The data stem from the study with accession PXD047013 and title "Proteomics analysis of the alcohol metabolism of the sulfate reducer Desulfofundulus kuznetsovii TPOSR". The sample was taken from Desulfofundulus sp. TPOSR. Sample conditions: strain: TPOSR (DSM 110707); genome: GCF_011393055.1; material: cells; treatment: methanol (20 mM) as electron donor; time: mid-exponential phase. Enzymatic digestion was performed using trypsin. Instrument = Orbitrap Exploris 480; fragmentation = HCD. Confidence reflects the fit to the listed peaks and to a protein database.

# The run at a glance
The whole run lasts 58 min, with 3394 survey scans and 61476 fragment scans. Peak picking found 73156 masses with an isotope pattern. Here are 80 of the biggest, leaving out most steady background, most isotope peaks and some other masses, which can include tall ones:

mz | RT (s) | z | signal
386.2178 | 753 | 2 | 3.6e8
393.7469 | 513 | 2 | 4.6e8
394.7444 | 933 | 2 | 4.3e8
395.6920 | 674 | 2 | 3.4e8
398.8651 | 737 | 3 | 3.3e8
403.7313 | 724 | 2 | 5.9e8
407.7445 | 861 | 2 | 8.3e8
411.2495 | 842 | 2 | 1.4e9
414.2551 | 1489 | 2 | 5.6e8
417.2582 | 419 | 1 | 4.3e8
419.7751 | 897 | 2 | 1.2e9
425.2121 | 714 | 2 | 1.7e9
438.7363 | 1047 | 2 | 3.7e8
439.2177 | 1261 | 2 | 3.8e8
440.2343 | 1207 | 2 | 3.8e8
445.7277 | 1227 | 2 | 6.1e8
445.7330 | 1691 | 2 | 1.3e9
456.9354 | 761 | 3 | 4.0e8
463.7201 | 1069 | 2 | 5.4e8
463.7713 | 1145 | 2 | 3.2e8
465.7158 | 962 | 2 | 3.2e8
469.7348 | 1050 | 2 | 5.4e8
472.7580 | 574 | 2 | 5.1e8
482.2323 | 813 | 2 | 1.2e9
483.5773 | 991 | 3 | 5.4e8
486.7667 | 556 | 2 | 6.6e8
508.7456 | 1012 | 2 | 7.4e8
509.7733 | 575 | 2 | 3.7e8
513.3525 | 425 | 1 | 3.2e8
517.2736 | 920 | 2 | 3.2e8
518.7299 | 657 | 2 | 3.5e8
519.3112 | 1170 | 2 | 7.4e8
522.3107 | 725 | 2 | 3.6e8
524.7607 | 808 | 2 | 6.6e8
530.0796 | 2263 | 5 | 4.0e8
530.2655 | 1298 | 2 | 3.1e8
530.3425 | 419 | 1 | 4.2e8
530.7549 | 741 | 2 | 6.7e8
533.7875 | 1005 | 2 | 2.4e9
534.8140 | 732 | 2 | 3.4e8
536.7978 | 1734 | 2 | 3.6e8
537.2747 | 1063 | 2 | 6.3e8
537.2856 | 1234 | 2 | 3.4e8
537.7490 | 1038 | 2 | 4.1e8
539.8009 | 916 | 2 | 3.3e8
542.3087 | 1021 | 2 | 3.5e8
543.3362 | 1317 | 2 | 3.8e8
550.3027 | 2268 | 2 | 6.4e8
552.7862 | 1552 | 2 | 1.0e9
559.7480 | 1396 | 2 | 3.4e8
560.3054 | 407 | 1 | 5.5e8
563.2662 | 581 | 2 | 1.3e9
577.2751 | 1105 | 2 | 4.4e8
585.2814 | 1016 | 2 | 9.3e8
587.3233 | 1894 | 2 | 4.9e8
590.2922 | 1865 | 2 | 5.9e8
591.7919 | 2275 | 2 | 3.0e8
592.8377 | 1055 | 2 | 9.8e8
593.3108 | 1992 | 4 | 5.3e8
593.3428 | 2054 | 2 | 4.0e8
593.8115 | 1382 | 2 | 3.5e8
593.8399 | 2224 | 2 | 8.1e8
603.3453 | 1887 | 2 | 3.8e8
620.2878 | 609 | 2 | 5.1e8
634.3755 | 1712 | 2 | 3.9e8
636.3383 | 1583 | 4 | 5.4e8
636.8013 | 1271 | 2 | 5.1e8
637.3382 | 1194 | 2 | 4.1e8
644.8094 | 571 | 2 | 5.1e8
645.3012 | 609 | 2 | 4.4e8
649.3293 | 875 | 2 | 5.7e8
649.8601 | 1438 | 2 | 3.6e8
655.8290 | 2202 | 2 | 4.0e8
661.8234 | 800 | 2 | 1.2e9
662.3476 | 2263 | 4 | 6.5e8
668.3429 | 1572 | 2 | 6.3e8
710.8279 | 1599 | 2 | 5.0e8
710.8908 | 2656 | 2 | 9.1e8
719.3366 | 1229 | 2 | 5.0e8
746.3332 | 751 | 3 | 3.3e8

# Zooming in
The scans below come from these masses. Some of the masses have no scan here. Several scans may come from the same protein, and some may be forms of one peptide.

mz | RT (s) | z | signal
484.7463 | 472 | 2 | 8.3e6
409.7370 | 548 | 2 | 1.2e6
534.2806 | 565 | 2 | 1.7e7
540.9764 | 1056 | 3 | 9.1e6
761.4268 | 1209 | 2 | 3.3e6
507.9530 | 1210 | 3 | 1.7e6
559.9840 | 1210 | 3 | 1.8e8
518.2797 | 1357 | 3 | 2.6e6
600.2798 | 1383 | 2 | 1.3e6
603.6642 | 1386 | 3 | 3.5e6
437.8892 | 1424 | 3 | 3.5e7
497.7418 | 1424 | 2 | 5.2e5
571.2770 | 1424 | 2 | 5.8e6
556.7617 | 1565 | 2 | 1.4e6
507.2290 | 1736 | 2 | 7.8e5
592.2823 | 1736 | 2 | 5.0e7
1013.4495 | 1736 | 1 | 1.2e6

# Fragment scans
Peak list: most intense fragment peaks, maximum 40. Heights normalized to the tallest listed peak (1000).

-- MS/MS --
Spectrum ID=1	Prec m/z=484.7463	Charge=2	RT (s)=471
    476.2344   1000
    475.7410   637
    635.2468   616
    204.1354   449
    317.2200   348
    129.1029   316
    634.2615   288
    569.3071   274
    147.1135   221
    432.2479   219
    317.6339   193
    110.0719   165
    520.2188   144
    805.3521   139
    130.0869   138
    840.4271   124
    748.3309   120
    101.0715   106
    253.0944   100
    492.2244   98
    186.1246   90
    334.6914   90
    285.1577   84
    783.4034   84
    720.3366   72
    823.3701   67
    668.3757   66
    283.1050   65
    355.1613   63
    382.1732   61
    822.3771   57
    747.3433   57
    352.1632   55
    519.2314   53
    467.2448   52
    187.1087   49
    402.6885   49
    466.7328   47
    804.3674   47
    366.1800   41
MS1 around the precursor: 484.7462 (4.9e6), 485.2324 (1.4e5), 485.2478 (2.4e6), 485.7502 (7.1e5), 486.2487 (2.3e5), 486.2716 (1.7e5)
Proposed sequence: QGDVHDIGK
Estimated confidence: 99%
Source protein: Cobalamin-binding protein (GFC01_15175, A0A6N7IU40, Desulfofundulus thermobenzoicus)
Matched peaks:
precursor-NH3 2+ 476.2344
precursor-H2O 2+ 475.7410
b6-NH3 635.2468
y2 204.1354
y3 317.2200
y1-H2O 129.1029
b6-H2O 634.2615
y5 569.3071
y1 147.1135
y4 432.2479
b6-H2O 2+ 317.6339
H immonium 110.0719
b5-NH3 520.2188
b8-NH3 805.3521
y1-NH3 130.0869
y8 840.4271
b7-NH3 748.3309
a1 101.0715
internal-HD 253.0944
y2-H2O 186.1246
y6 2+ 334.6914
y5 2+ 285.1577
y7 783.4034
y6 668.3757
b3-H2O 283.1050
b4-H2O 382.1732
b8 822.3771
b7-H2O 747.3433
internal-DVH 352.1632
b5-H2O 519.2314
y2-NH3 187.1087
b8-H2O 2+ 402.6885
b8-H2O 804.3674
internal-HDI 366.1800

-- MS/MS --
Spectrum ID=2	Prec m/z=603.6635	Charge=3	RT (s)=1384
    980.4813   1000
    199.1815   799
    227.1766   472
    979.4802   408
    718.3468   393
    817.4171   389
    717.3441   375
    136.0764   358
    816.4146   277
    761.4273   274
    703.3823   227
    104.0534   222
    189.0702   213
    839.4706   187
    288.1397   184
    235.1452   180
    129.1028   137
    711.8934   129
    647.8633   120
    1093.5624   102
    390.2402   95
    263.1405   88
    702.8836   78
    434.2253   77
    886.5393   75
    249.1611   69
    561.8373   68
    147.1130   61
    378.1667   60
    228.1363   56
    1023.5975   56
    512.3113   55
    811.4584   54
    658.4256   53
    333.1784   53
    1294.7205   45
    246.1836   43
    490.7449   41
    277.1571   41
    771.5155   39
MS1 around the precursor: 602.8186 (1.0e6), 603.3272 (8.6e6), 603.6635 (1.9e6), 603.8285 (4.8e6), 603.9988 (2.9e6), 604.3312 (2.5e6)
Proposed sequence: MGVVQGDVHDIGKNLVK
Estimated confidence: 99%
Source protein: Cobalamin-binding protein (GFC01_15175, A0A6N7IU40, Desulfofundulus thermobenzoicus)
Matched peaks:
b14-NH3 2+ 717.3441
y14 2+ 761.4273
y13-NH3 2+ 703.3823
M immonium 104.0534
b2 189.0702
y16 2+ 839.4706
b3 288.1397
y1-H2O 129.1028
y13 2+ 711.8934
y12 2+ 647.8633
y13-H2O 2+ 702.8836
y8 886.5393
y10 2+ 561.8373
y1 147.1130
y9 1023.5975
y6 658.4256
y12 1294.7205
y2 246.1836
y7 771.5155

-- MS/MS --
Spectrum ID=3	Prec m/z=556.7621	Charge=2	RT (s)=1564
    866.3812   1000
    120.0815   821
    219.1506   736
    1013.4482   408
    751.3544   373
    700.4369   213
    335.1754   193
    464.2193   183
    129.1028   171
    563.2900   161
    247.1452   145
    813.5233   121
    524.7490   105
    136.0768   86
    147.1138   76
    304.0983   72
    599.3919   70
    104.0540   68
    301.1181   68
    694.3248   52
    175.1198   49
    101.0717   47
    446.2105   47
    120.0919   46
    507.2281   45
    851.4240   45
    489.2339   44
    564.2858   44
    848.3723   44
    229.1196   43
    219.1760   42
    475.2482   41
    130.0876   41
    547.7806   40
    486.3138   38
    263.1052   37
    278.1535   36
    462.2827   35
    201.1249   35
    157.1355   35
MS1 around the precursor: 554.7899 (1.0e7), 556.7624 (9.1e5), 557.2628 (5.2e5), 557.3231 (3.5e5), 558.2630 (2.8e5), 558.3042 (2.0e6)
Proposed sequence: VFDGMVEGMK
Estimated confidence: 99%
Source protein: Cobalamin-binding protein (GFC01_15175, A0A6N7IU40, Desulfofundulus thermobenzoicus)
Matched peaks:
y8 866.3812
F immonium 120.0815
a2 219.1506
y9 1013.4482
y7 751.3544
y3 335.1754
y4 464.2193
y1-H2O 129.1028
y5 563.2900
b2 247.1452
y1 147.1138
internal-DGM 304.0983
M immonium 104.0540
y6 694.3248
y4-H2O 446.2105
y9 2+ 507.2281
y8-H2O 848.3723
internal-VE 229.1196
y1-NH3 130.0876
internal-FD 263.1052
y2 278.1535
internal-VE-CO 201.1249

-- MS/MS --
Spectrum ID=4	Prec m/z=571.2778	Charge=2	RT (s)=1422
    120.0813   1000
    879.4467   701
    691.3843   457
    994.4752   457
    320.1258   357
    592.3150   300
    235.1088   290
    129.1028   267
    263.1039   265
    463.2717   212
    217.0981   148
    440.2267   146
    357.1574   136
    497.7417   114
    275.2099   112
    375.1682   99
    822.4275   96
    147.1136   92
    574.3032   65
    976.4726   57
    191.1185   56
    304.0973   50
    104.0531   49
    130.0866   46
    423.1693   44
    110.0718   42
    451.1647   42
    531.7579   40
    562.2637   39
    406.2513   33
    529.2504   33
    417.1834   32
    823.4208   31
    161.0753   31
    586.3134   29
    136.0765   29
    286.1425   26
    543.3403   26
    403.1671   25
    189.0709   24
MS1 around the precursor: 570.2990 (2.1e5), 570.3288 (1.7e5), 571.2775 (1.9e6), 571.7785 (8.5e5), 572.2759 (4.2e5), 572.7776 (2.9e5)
Proposed sequence: FDGMVEGMKK
Estimated confidence: 99%
Source protein: Cobalamin-binding protein (GFC01_15175, A0A6N7IU40, Desulfofundulus thermobenzoicus)
Matched peaks:
F immonium 120.0813
y8 879.4467
y6 691.3843
y9 994.4752
b3 320.1258
y5 592.3150
a2 235.1088
y1-H2O 129.1028
b2 263.1039
y4 463.2717
y8 2+ 440.2267
y9 2+ 497.7417
y2 275.2099
y7 822.4275
y1 147.1136
y5-H2O 574.3032
y9-H2O 976.4726
internal-DGM 304.0973
M immonium 104.0531
y1-NH3 130.0866
a4 423.1693
b4 451.1647
y3 406.2513
internal-GMVE 417.1834
internal-GM-CO 161.0753
internal-VEG 286.1425
internal-DGMV 403.1671
internal-GM 189.0709

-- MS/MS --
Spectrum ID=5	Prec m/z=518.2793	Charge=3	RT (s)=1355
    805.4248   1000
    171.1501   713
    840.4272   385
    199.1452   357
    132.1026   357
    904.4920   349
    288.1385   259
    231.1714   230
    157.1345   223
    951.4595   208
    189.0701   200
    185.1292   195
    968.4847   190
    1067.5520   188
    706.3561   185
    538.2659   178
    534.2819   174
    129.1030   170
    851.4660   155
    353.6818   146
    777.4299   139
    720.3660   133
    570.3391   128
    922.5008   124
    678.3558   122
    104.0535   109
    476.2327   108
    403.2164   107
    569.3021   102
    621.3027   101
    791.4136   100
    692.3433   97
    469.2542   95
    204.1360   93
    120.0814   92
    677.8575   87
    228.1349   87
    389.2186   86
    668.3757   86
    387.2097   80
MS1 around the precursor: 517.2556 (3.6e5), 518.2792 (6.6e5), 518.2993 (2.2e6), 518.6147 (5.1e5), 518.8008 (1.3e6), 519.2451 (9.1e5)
Compared with scan 1, the neutral mass is about 584.34 Da heavier. Recurring here: scan 1's y2, y5, y6 and y8.
Proposed sequence: VVMGVVQGDVHDIGK
Estimated confidence: 99%
Source protein: Cobalamin-binding protein (GFC01_15175, A0A6N7IU40, Desulfofundulus thermobenzoicus)
Matched peaks:
a2 171.1501
y8 840.4272
b2 199.1452
internal-VMG 288.1385
y9-NH3 951.4595
y9 968.4847
y10 1067.5520
y10 2+ 534.2819
y1-H2O 129.1030
M immonium 104.0535
y9-NH3 2+ 476.2327
y5 569.3021
y2 204.1360
y6 668.3757
b4 387.2097

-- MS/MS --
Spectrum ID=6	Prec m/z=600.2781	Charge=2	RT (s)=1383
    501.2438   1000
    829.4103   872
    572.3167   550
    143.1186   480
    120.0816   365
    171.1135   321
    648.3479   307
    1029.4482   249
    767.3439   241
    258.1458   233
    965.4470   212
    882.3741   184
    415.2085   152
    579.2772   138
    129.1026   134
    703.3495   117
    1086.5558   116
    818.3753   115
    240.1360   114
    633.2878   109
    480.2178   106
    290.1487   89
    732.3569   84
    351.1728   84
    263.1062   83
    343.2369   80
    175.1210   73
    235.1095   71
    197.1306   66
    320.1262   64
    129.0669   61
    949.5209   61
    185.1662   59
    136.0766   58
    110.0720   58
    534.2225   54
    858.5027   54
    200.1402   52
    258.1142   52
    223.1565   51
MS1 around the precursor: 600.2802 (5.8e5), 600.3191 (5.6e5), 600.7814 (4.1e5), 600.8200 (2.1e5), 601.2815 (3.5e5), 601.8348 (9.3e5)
Proposed sequence: AVFDGMVEGM[Oxidation]K
Estimated confidence: 99%
Source protein: Cobalamin-binding protein (GFC01_15175, A0A6N7IU40, Desulfofundulus thermobenzoicus)
Matched peaks:
a2 143.1186
F immonium 120.0816
b2 171.1135
y9 1029.4482
y7 767.3439
y5-CH4SO 2+ 258.1458
y9-CH4SO 965.4470
y8 882.3741
b4-H2O 415.2085
y5 579.2772
y1-H2O 129.1026
y7-CH4SO 703.3495
y8-CH4SO 818.3753
y4 480.2178
y5 2+ 290.1487
y3 351.1728
internal-FDG 320.1262

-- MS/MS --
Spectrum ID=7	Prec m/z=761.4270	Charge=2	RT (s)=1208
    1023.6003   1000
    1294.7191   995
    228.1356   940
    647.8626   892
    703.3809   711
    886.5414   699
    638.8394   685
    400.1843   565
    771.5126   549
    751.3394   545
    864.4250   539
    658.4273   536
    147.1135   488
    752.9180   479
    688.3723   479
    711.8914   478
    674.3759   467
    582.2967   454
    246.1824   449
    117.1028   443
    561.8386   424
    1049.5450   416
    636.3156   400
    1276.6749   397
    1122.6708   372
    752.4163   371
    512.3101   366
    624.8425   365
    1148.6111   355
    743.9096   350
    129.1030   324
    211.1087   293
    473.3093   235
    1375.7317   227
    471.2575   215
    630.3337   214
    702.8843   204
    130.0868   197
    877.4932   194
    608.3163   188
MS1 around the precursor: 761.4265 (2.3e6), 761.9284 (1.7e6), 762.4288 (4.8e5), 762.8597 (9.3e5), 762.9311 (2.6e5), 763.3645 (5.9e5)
Against scan 2, this peptide measures about 287.13 Da lighter. Shared peaks include that scan's y6, y7, y8, y9, y10 2+, y12, y12 2+ and y13 2+.
Proposed sequence: VQGDVHDIGKNLVK
Estimated confidence: 99%
Source protein: Cobalamin-binding protein (GFC01_15175, A0A6N7IU40, Desulfofundulus thermobenzoicus)
Matched peaks:
y9 1023.6003
y12 1294.7191
b2 228.1356
y12 2+ 647.8626
y13-NH3 2+ 703.3809
y8 886.5414
b12 2+ 638.8394
b4 400.1843
y7 771.5126
b7 751.3394
b8 864.4250
y6 658.4273
y1 147.1135
precursor-NH3 2+ 752.9180
b13 2+ 688.3723
y13 2+ 711.8914
b11 2+ 582.2967
y2 246.1824
y10 2+ 561.8386
b10 1049.5450
b6 636.3156
b12 1276.6749
y10 1122.6708
precursor-H2O 2+ 752.4163
y1-H2O 129.1030
b2-NH3 211.1087
y4 473.3093
b13 1375.7317
y13-H2O 2+ 702.8843
y1-NH3 130.0868
a6 608.3163

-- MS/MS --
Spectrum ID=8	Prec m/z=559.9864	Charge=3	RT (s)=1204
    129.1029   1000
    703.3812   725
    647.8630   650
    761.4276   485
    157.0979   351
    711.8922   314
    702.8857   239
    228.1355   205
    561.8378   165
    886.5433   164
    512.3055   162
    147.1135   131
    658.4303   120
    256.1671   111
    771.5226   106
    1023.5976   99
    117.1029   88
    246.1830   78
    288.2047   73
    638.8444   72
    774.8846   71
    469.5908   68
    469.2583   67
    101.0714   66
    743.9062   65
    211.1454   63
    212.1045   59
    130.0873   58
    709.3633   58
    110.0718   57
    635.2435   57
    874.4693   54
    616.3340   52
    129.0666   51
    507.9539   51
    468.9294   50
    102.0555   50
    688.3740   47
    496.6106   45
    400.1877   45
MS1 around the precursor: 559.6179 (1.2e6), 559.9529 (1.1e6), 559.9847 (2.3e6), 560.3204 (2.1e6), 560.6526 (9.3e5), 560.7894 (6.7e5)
Relative to scan 2, the neutral mass is about 131.03 Da lighter. Shared peaks include scan 2's y2, y6, y8, y9, y10 2+, y12 2+, y13 2+ and y14 2+.
Proposed sequence: GVVQGDVHDIGKNLVK
Estimated confidence: 99%
Source protein: Cobalamin-binding protein (GFC01_15175, A0A6N7IU40, Desulfofundulus thermobenzoicus)
Matched peaks:
a2 129.1029
y13-NH3 2+ 703.3812
y12 2+ 647.8630
y14 2+ 761.4276
b2 157.0979
y13 2+ 711.8922
y13-H2O 2+ 702.8857
internal-VQ 228.1355
y10 2+ 561.8378
y8 886.5433
y9 2+ 512.3055
y1 147.1135
y6 658.4303
b3 256.1671
y9 1023.5976
y2 246.1830
Q immonium 101.0714
y1-NH3 130.0873
H immonium 110.0718
y14 3+ 507.9539
internal-VQGD 400.1877

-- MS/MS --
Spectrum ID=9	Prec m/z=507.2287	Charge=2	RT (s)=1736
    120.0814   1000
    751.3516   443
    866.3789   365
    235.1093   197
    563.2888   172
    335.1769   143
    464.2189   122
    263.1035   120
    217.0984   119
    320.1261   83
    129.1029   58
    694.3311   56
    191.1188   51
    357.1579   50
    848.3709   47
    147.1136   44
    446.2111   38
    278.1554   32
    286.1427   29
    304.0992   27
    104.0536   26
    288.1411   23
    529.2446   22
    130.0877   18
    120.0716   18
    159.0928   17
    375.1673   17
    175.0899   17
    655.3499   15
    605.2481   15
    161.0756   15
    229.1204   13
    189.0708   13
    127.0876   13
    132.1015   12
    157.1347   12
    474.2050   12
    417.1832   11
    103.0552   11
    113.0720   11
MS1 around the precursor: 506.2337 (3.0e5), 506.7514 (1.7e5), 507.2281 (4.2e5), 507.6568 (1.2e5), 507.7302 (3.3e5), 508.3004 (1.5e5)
Compared with scan 3, this peptide measures about 99.07 Da lighter. Recurring here: that scan's y1, y2, y3, y4, y5, y6, y7 and y8.
Proposed sequence: FDGMVEGMK
Estimated confidence: 99%
Source protein: Cobalamin-binding protein (GFC01_15175, A0A6N7IU40, Desulfofundulus thermobenzoicus)
Matched peaks:
F immonium 120.0814
y7 751.3516
y8 866.3789
a2 235.1093
y5 563.2888
y3 335.1769
y4 464.2189
b2 263.1035
b3 320.1261
y1-H2O 129.1029
y6 694.3311
y8-H2O 848.3709
y1 147.1136
y4-H2O 446.2111
y2 278.1554
internal-VEG 286.1427
internal-DGM 304.0992
M immonium 104.0536
internal-GMV 288.1411
y1-NH3 130.0877
internal-GM-CO 161.0756
internal-VE 229.1204
internal-GM 189.0708
internal-GMVE 417.1832

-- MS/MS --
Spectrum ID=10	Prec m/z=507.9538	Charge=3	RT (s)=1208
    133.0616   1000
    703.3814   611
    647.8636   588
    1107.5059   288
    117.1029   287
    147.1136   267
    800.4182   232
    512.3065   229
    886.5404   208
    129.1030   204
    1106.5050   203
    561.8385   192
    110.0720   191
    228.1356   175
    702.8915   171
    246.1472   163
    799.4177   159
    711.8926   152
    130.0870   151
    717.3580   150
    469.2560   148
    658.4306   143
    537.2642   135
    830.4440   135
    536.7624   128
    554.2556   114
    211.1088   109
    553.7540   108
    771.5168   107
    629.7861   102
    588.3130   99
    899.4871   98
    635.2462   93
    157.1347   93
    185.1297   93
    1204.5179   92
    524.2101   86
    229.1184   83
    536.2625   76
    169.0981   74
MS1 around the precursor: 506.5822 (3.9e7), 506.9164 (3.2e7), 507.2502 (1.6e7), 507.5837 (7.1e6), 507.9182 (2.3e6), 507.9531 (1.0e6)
Same neutral mass as scan 7, at another charge and at about the same time. Shared peaks include scan 7's b2, y1, y6, y7, y8, y10 2+, y12 2+ and y13 2+.
Proposed sequence: VQGDVHDIGKNLVK
Estimated confidence: 99%
Source protein: Cobalamin-binding protein (GFC01_15175, A0A6N7IU40, Desulfofundulus thermobenzoicus)
Matched peaks:
y13-NH3 2+ 703.3814
y12 2+ 647.8636
y1 147.1136
y9 2+ 512.3065
y8 886.5404
y1-H2O 129.1030
y10 2+ 561.8385
H immonium 110.0720
b2 228.1356
y13-H2O 2+ 702.8915
y13 2+ 711.8926
y1-NH3 130.0870
y6 658.4306
b2-NH3 211.1088
y7 771.5168
internal-DI 229.1184

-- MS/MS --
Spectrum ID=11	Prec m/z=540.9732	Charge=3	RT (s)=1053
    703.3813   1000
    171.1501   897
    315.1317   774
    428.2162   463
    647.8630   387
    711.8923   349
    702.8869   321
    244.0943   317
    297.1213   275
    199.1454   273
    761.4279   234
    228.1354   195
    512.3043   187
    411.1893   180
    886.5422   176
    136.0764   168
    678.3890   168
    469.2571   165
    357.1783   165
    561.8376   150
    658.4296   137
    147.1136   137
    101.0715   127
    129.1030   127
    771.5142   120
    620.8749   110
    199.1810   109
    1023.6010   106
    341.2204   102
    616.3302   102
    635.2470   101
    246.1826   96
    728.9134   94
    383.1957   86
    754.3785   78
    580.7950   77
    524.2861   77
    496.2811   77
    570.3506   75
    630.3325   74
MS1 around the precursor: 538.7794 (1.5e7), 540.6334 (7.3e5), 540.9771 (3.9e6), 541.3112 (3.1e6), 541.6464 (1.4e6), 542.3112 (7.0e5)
Compared with scan 8, this peptide measures about 57.04 Da lighter. Recurring here: that scan's y6, y8, y9, y9 2+, y10 2+, y12 2+, y13 2+ and y14 2+.
Proposed sequence: VVQGDVHDIGKNLVK
Estimated confidence: 90%
Source protein: Cobalamin-binding protein (GFC01_15175, A0A6N7IU40, Desulfofundulus thermobenzoicus)
Matched peaks:
y13-NH3 2+ 703.3813
a2 171.1501
y12 2+ 647.8630
y13 2+ 711.8923
y13-H2O 2+ 702.8869
b2 199.1454
y14 2+ 761.4279
internal-VQ 228.1354
y9 2+ 512.3043
y8 886.5422
y10 2+ 561.8376
y6 658.4296
y1 147.1136
Q immonium 101.0715
y1-H2O 129.1030
y7 771.5142
y9 1023.6010
y2 246.1826

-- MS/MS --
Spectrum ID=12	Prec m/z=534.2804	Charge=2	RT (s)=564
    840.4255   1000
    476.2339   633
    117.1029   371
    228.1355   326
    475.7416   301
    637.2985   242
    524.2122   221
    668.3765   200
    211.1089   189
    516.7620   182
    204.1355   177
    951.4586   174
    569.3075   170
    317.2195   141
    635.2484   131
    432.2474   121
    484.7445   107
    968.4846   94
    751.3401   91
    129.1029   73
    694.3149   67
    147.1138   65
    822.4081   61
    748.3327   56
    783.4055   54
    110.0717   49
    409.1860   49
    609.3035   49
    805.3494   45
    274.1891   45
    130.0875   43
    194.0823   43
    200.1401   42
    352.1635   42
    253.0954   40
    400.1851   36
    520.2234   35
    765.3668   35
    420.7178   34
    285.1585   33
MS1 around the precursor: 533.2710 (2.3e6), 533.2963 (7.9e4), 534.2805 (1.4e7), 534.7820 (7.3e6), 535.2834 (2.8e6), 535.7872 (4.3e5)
Compared with scan 1, the neutral mass is about 99.07 Da heavier. Recurring here: that scan's y1, y2, y3, y4, y5, y6, y7 and y8.
Proposed sequence: VQGDVHDIGK
Estimated confidence: 99%
Source protein: Cobalamin-binding protein (GFC01_15175, A0A6N7IU40, Desulfofundulus thermobenzoicus)
Matched peaks:
y8 840.4255
y9-NH3 2+ 476.2339
b2 228.1355
y9-H2O 2+ 475.7416
y6 668.3765
b2-NH3 211.1089
y2 204.1355
y9-NH3 951.4586
y5 569.3075
y3 317.2195
y4 432.2474
y9 2+ 484.7445
y9 968.4846
b7 751.3401
y1-H2O 129.1029
y1 147.1138
y8-H2O 822.4081
y7 783.4055
H immonium 110.0717
internal-GDVH 409.1860
y1-NH3 130.0875
a2 200.1401
internal-DVH 352.1635
internal-HD 253.0954
b4 400.1851
y8 2+ 420.7178
b3 285.1585

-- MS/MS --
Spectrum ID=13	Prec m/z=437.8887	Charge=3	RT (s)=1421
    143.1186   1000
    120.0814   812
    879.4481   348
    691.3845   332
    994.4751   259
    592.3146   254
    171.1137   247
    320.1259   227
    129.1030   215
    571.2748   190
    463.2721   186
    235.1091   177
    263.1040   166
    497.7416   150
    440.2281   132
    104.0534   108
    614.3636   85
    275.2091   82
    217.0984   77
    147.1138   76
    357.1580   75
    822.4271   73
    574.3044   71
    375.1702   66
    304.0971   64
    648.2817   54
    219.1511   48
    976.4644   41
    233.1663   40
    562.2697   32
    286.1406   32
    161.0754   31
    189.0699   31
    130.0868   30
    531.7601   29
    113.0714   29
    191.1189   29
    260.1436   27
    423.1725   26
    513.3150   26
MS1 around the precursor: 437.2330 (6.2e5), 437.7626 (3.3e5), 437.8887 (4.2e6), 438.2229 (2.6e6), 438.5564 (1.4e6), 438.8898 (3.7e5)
Compared with scan 4, the neutral mass is about 170.10 Da heavier. The two peak together, so the shorter may have broken off the longer in the ion source. Recurring here: that scan's y4, y5, y6, y7, y8, y8 2+, y9 and y9 2+.
Proposed sequence: AVFDGMVEGMKK
Estimated confidence: 99%
Source protein: Cobalamin-binding protein (GFC01_15175, A0A6N7IU40, Desulfofundulus thermobenzoicus)
Matched peaks:
a2 143.1186
F immonium 120.0814
y8 879.4481
y6 691.3845
y9 994.4751
y5 592.3146
b2 171.1137
internal-FDG 320.1259
y1-H2O 129.1030
y10 2+ 571.2748
y4 463.2721
internal-FD-CO 235.1091
internal-FD 263.1040
y9 2+ 497.7416
y8 2+ 440.2281
M immonium 104.0534
y2 275.2091
y1 147.1138
y7 822.4271
y5-H2O 574.3044
internal-DGM 304.0971
y9-H2O 976.4644
y10-H2O 2+ 562.2697
internal-VEG 286.1406
internal-GM-CO 161.0754
internal-GM 189.0699
y1-NH3 130.0868
internal-MK 260.1436

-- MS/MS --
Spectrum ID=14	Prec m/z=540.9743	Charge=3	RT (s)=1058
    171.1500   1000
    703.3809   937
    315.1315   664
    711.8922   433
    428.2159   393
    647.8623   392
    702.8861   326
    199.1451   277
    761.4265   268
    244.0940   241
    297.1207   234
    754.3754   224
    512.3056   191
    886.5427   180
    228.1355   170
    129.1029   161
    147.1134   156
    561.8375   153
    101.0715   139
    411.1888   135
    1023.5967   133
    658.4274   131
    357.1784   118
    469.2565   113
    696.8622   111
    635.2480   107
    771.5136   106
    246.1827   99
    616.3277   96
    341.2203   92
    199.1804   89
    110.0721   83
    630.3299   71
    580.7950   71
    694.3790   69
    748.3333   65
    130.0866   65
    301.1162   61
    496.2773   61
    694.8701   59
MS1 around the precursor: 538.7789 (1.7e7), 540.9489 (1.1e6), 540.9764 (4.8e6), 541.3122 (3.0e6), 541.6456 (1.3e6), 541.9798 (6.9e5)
Same precursor as scan 11 and at about the same time. Recurring here: that scan's y7, y8, y9, y9 2+, y10 2+, y12 2+, y13 2+ and y14 2+.
Proposed sequence: VVQGDVHDIGKNLVK
Estimated confidence: 90%
Source protein: Cobalamin-binding protein (GFC01_15175, A0A6N7IU40, Desulfofundulus thermobenzoicus)
Matched peaks:
a2 171.1500
y13-NH3 2+ 703.3809
y13 2+ 711.8922
y12 2+ 647.8623
y13-H2O 2+ 702.8861
b2 199.1451
y14 2+ 761.4265
y9 2+ 512.3056
y8 886.5427
internal-VQ 228.1355
y1-H2O 129.1029
y1 147.1134
y10 2+ 561.8375
Q immonium 101.0715
y9 1023.5967
y6 658.4274
y7 771.5136
y2 246.1827
H immonium 110.0721
y1-NH3 130.0866
internal-QGD 301.1162

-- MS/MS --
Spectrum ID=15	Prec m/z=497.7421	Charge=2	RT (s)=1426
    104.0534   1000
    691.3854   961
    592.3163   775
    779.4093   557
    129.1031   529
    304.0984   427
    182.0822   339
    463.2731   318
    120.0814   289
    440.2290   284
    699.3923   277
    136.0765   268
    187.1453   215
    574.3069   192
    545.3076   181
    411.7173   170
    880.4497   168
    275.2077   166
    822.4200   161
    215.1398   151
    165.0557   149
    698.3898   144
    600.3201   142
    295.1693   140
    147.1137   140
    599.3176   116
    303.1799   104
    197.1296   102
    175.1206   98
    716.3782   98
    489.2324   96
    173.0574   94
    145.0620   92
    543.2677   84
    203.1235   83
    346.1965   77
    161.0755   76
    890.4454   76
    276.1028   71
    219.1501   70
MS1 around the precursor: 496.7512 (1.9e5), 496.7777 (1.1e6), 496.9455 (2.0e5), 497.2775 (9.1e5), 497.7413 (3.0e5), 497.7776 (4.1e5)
Compared with scan 4, this peptide measures about 147.07 Da lighter. The two peak together, so the shorter may have broken off the longer in the ion source. Recurring here: scan 4's y1, y2, y4, y5, y6, y7 and y8 2+. Moved by the same mass: scan 4's b3 to 173.0574 (b2 here), b4 to 304.0984 (b3 here).
Proposed sequence: DGMVEGMKK
Estimated confidence: 99%
Source protein: Cobalamin-binding protein (GFC01_15175, A0A6N7IU40, Desulfofundulus thermobenzoicus)
Matched peaks:
M immonium 104.0534
y6 691.3854
y5 592.3163
y1-H2O 129.1031
b3 304.0984
y4 463.2731
y8 2+ 440.2290
y5-H2O 574.3069
y7 2+ 411.7173
y2 275.2077
y7 822.4200
y1 147.1137
precursor-NH3 2+ 489.2324
b2 173.0574
a2 145.0620
y6 2+ 346.1965
a3 276.1028

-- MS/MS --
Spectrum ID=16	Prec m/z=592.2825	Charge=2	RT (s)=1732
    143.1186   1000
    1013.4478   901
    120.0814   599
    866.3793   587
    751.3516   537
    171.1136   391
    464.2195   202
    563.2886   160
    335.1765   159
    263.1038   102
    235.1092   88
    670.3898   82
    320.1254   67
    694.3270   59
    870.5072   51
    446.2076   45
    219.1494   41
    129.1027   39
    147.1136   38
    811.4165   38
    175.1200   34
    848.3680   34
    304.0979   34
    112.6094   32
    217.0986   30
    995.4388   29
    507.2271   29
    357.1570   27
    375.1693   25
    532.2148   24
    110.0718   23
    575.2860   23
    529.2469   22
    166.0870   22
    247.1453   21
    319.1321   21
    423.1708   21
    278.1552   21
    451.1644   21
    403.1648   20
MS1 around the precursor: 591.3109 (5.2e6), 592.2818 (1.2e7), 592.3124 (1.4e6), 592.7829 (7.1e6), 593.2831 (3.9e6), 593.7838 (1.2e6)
Against scan 6, this peptide measures about 15.99 Da lighter. Recurring here: scan 6's b2. Shifted by that mass: that scan's y3 to 335.1765, y4 to 464.2195, y5 to 563.2886, y7 to 751.3516, y8 to 866.3793.
Proposed sequence: AVFDGMVEGMK
Estimated confidence: 99%
Source protein: Cobalamin-binding protein (GFC01_15175, A0A6N7IU40, Desulfofundulus thermobenzoicus)
Matched peaks:
a2 143.1186
y9 1013.4478
F immonium 120.0814
y8 866.3793
y7 751.3516
b2 171.1136
y4 464.2195
y5 563.2886
y3 335.1765
internal-FD 263.1038
internal-FD-CO 235.1092
internal-FDG 320.1254
y6 694.3270
y4-H2O 446.2076
internal-VF-CO 219.1494
y1-H2O 129.1027
y1 147.1136
y8-H2O 848.3680
internal-DGM 304.0979
y9-H2O 995.4388
y9 2+ 507.2271
internal-VF 247.1453
y2 278.1552
internal-FDGM 451.1644
internal-DGMV 403.1648

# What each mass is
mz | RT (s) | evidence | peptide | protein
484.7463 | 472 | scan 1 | QGDVHDIGK | Cobalamin-binding protein (A0A6N7IU40)
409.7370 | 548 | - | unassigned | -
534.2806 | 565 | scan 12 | VQGDVHDIGK | Cobalamin-binding protein (A0A6N7IU40)
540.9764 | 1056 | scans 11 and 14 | VVQGDVHDIGKNLVK | Cobalamin-binding protein (A0A6N7IU40)
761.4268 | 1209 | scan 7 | VQGDVHDIGKNLVK | Cobalamin-binding protein (A0A6N7IU40)
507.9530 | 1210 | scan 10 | VQGDVHDIGKNLVK | Cobalamin-binding protein (A0A6N7IU40)
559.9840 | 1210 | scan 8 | GVVQGDVHDIGKNLVK | Cobalamin-binding protein (A0A6N7IU40)
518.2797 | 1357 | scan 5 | VVMGVVQGDVHDIGK | Cobalamin-binding protein (A0A6N7IU40)
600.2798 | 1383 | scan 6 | AVFDGMVEGM[Oxidation]K | Cobalamin-binding protein (A0A6N7IU40)
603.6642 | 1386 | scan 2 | MGVVQGDVHDIGKNLVK | Cobalamin-binding protein (A0A6N7IU40)
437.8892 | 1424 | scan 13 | AVFDGMVEGMKK | Cobalamin-binding protein (A0A6N7IU40)
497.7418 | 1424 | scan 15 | DGMVEGMKK | Cobalamin-binding protein (A0A6N7IU40)
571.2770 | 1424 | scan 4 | FDGMVEGMKK | Cobalamin-binding protein (A0A6N7IU40)
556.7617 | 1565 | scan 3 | VFDGMVEGMK | Cobalamin-binding protein (A0A6N7IU40)
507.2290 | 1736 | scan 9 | FDGMVEGMK | Cobalamin-binding protein (A0A6N7IU40)
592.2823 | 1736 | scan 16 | AVFDGMVEGMK | Cobalamin-binding protein (A0A6N7IU40)
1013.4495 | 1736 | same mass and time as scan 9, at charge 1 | FDGMVEGMK | Cobalamin-binding protein (A0A6N7IU40)

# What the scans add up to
- Scans 1, 2, 3, 4, 5, 6, 7, 8, 9, 10, 11, 12, 13, 14, 15 and 16: 13 peptides of Cobalamin-binding protein (GFC01_15175, A0A6N7IU40, Desulfofundulus thermobenzoicus). These scans cover residues 42-53 and 99-117 of its 221 residues.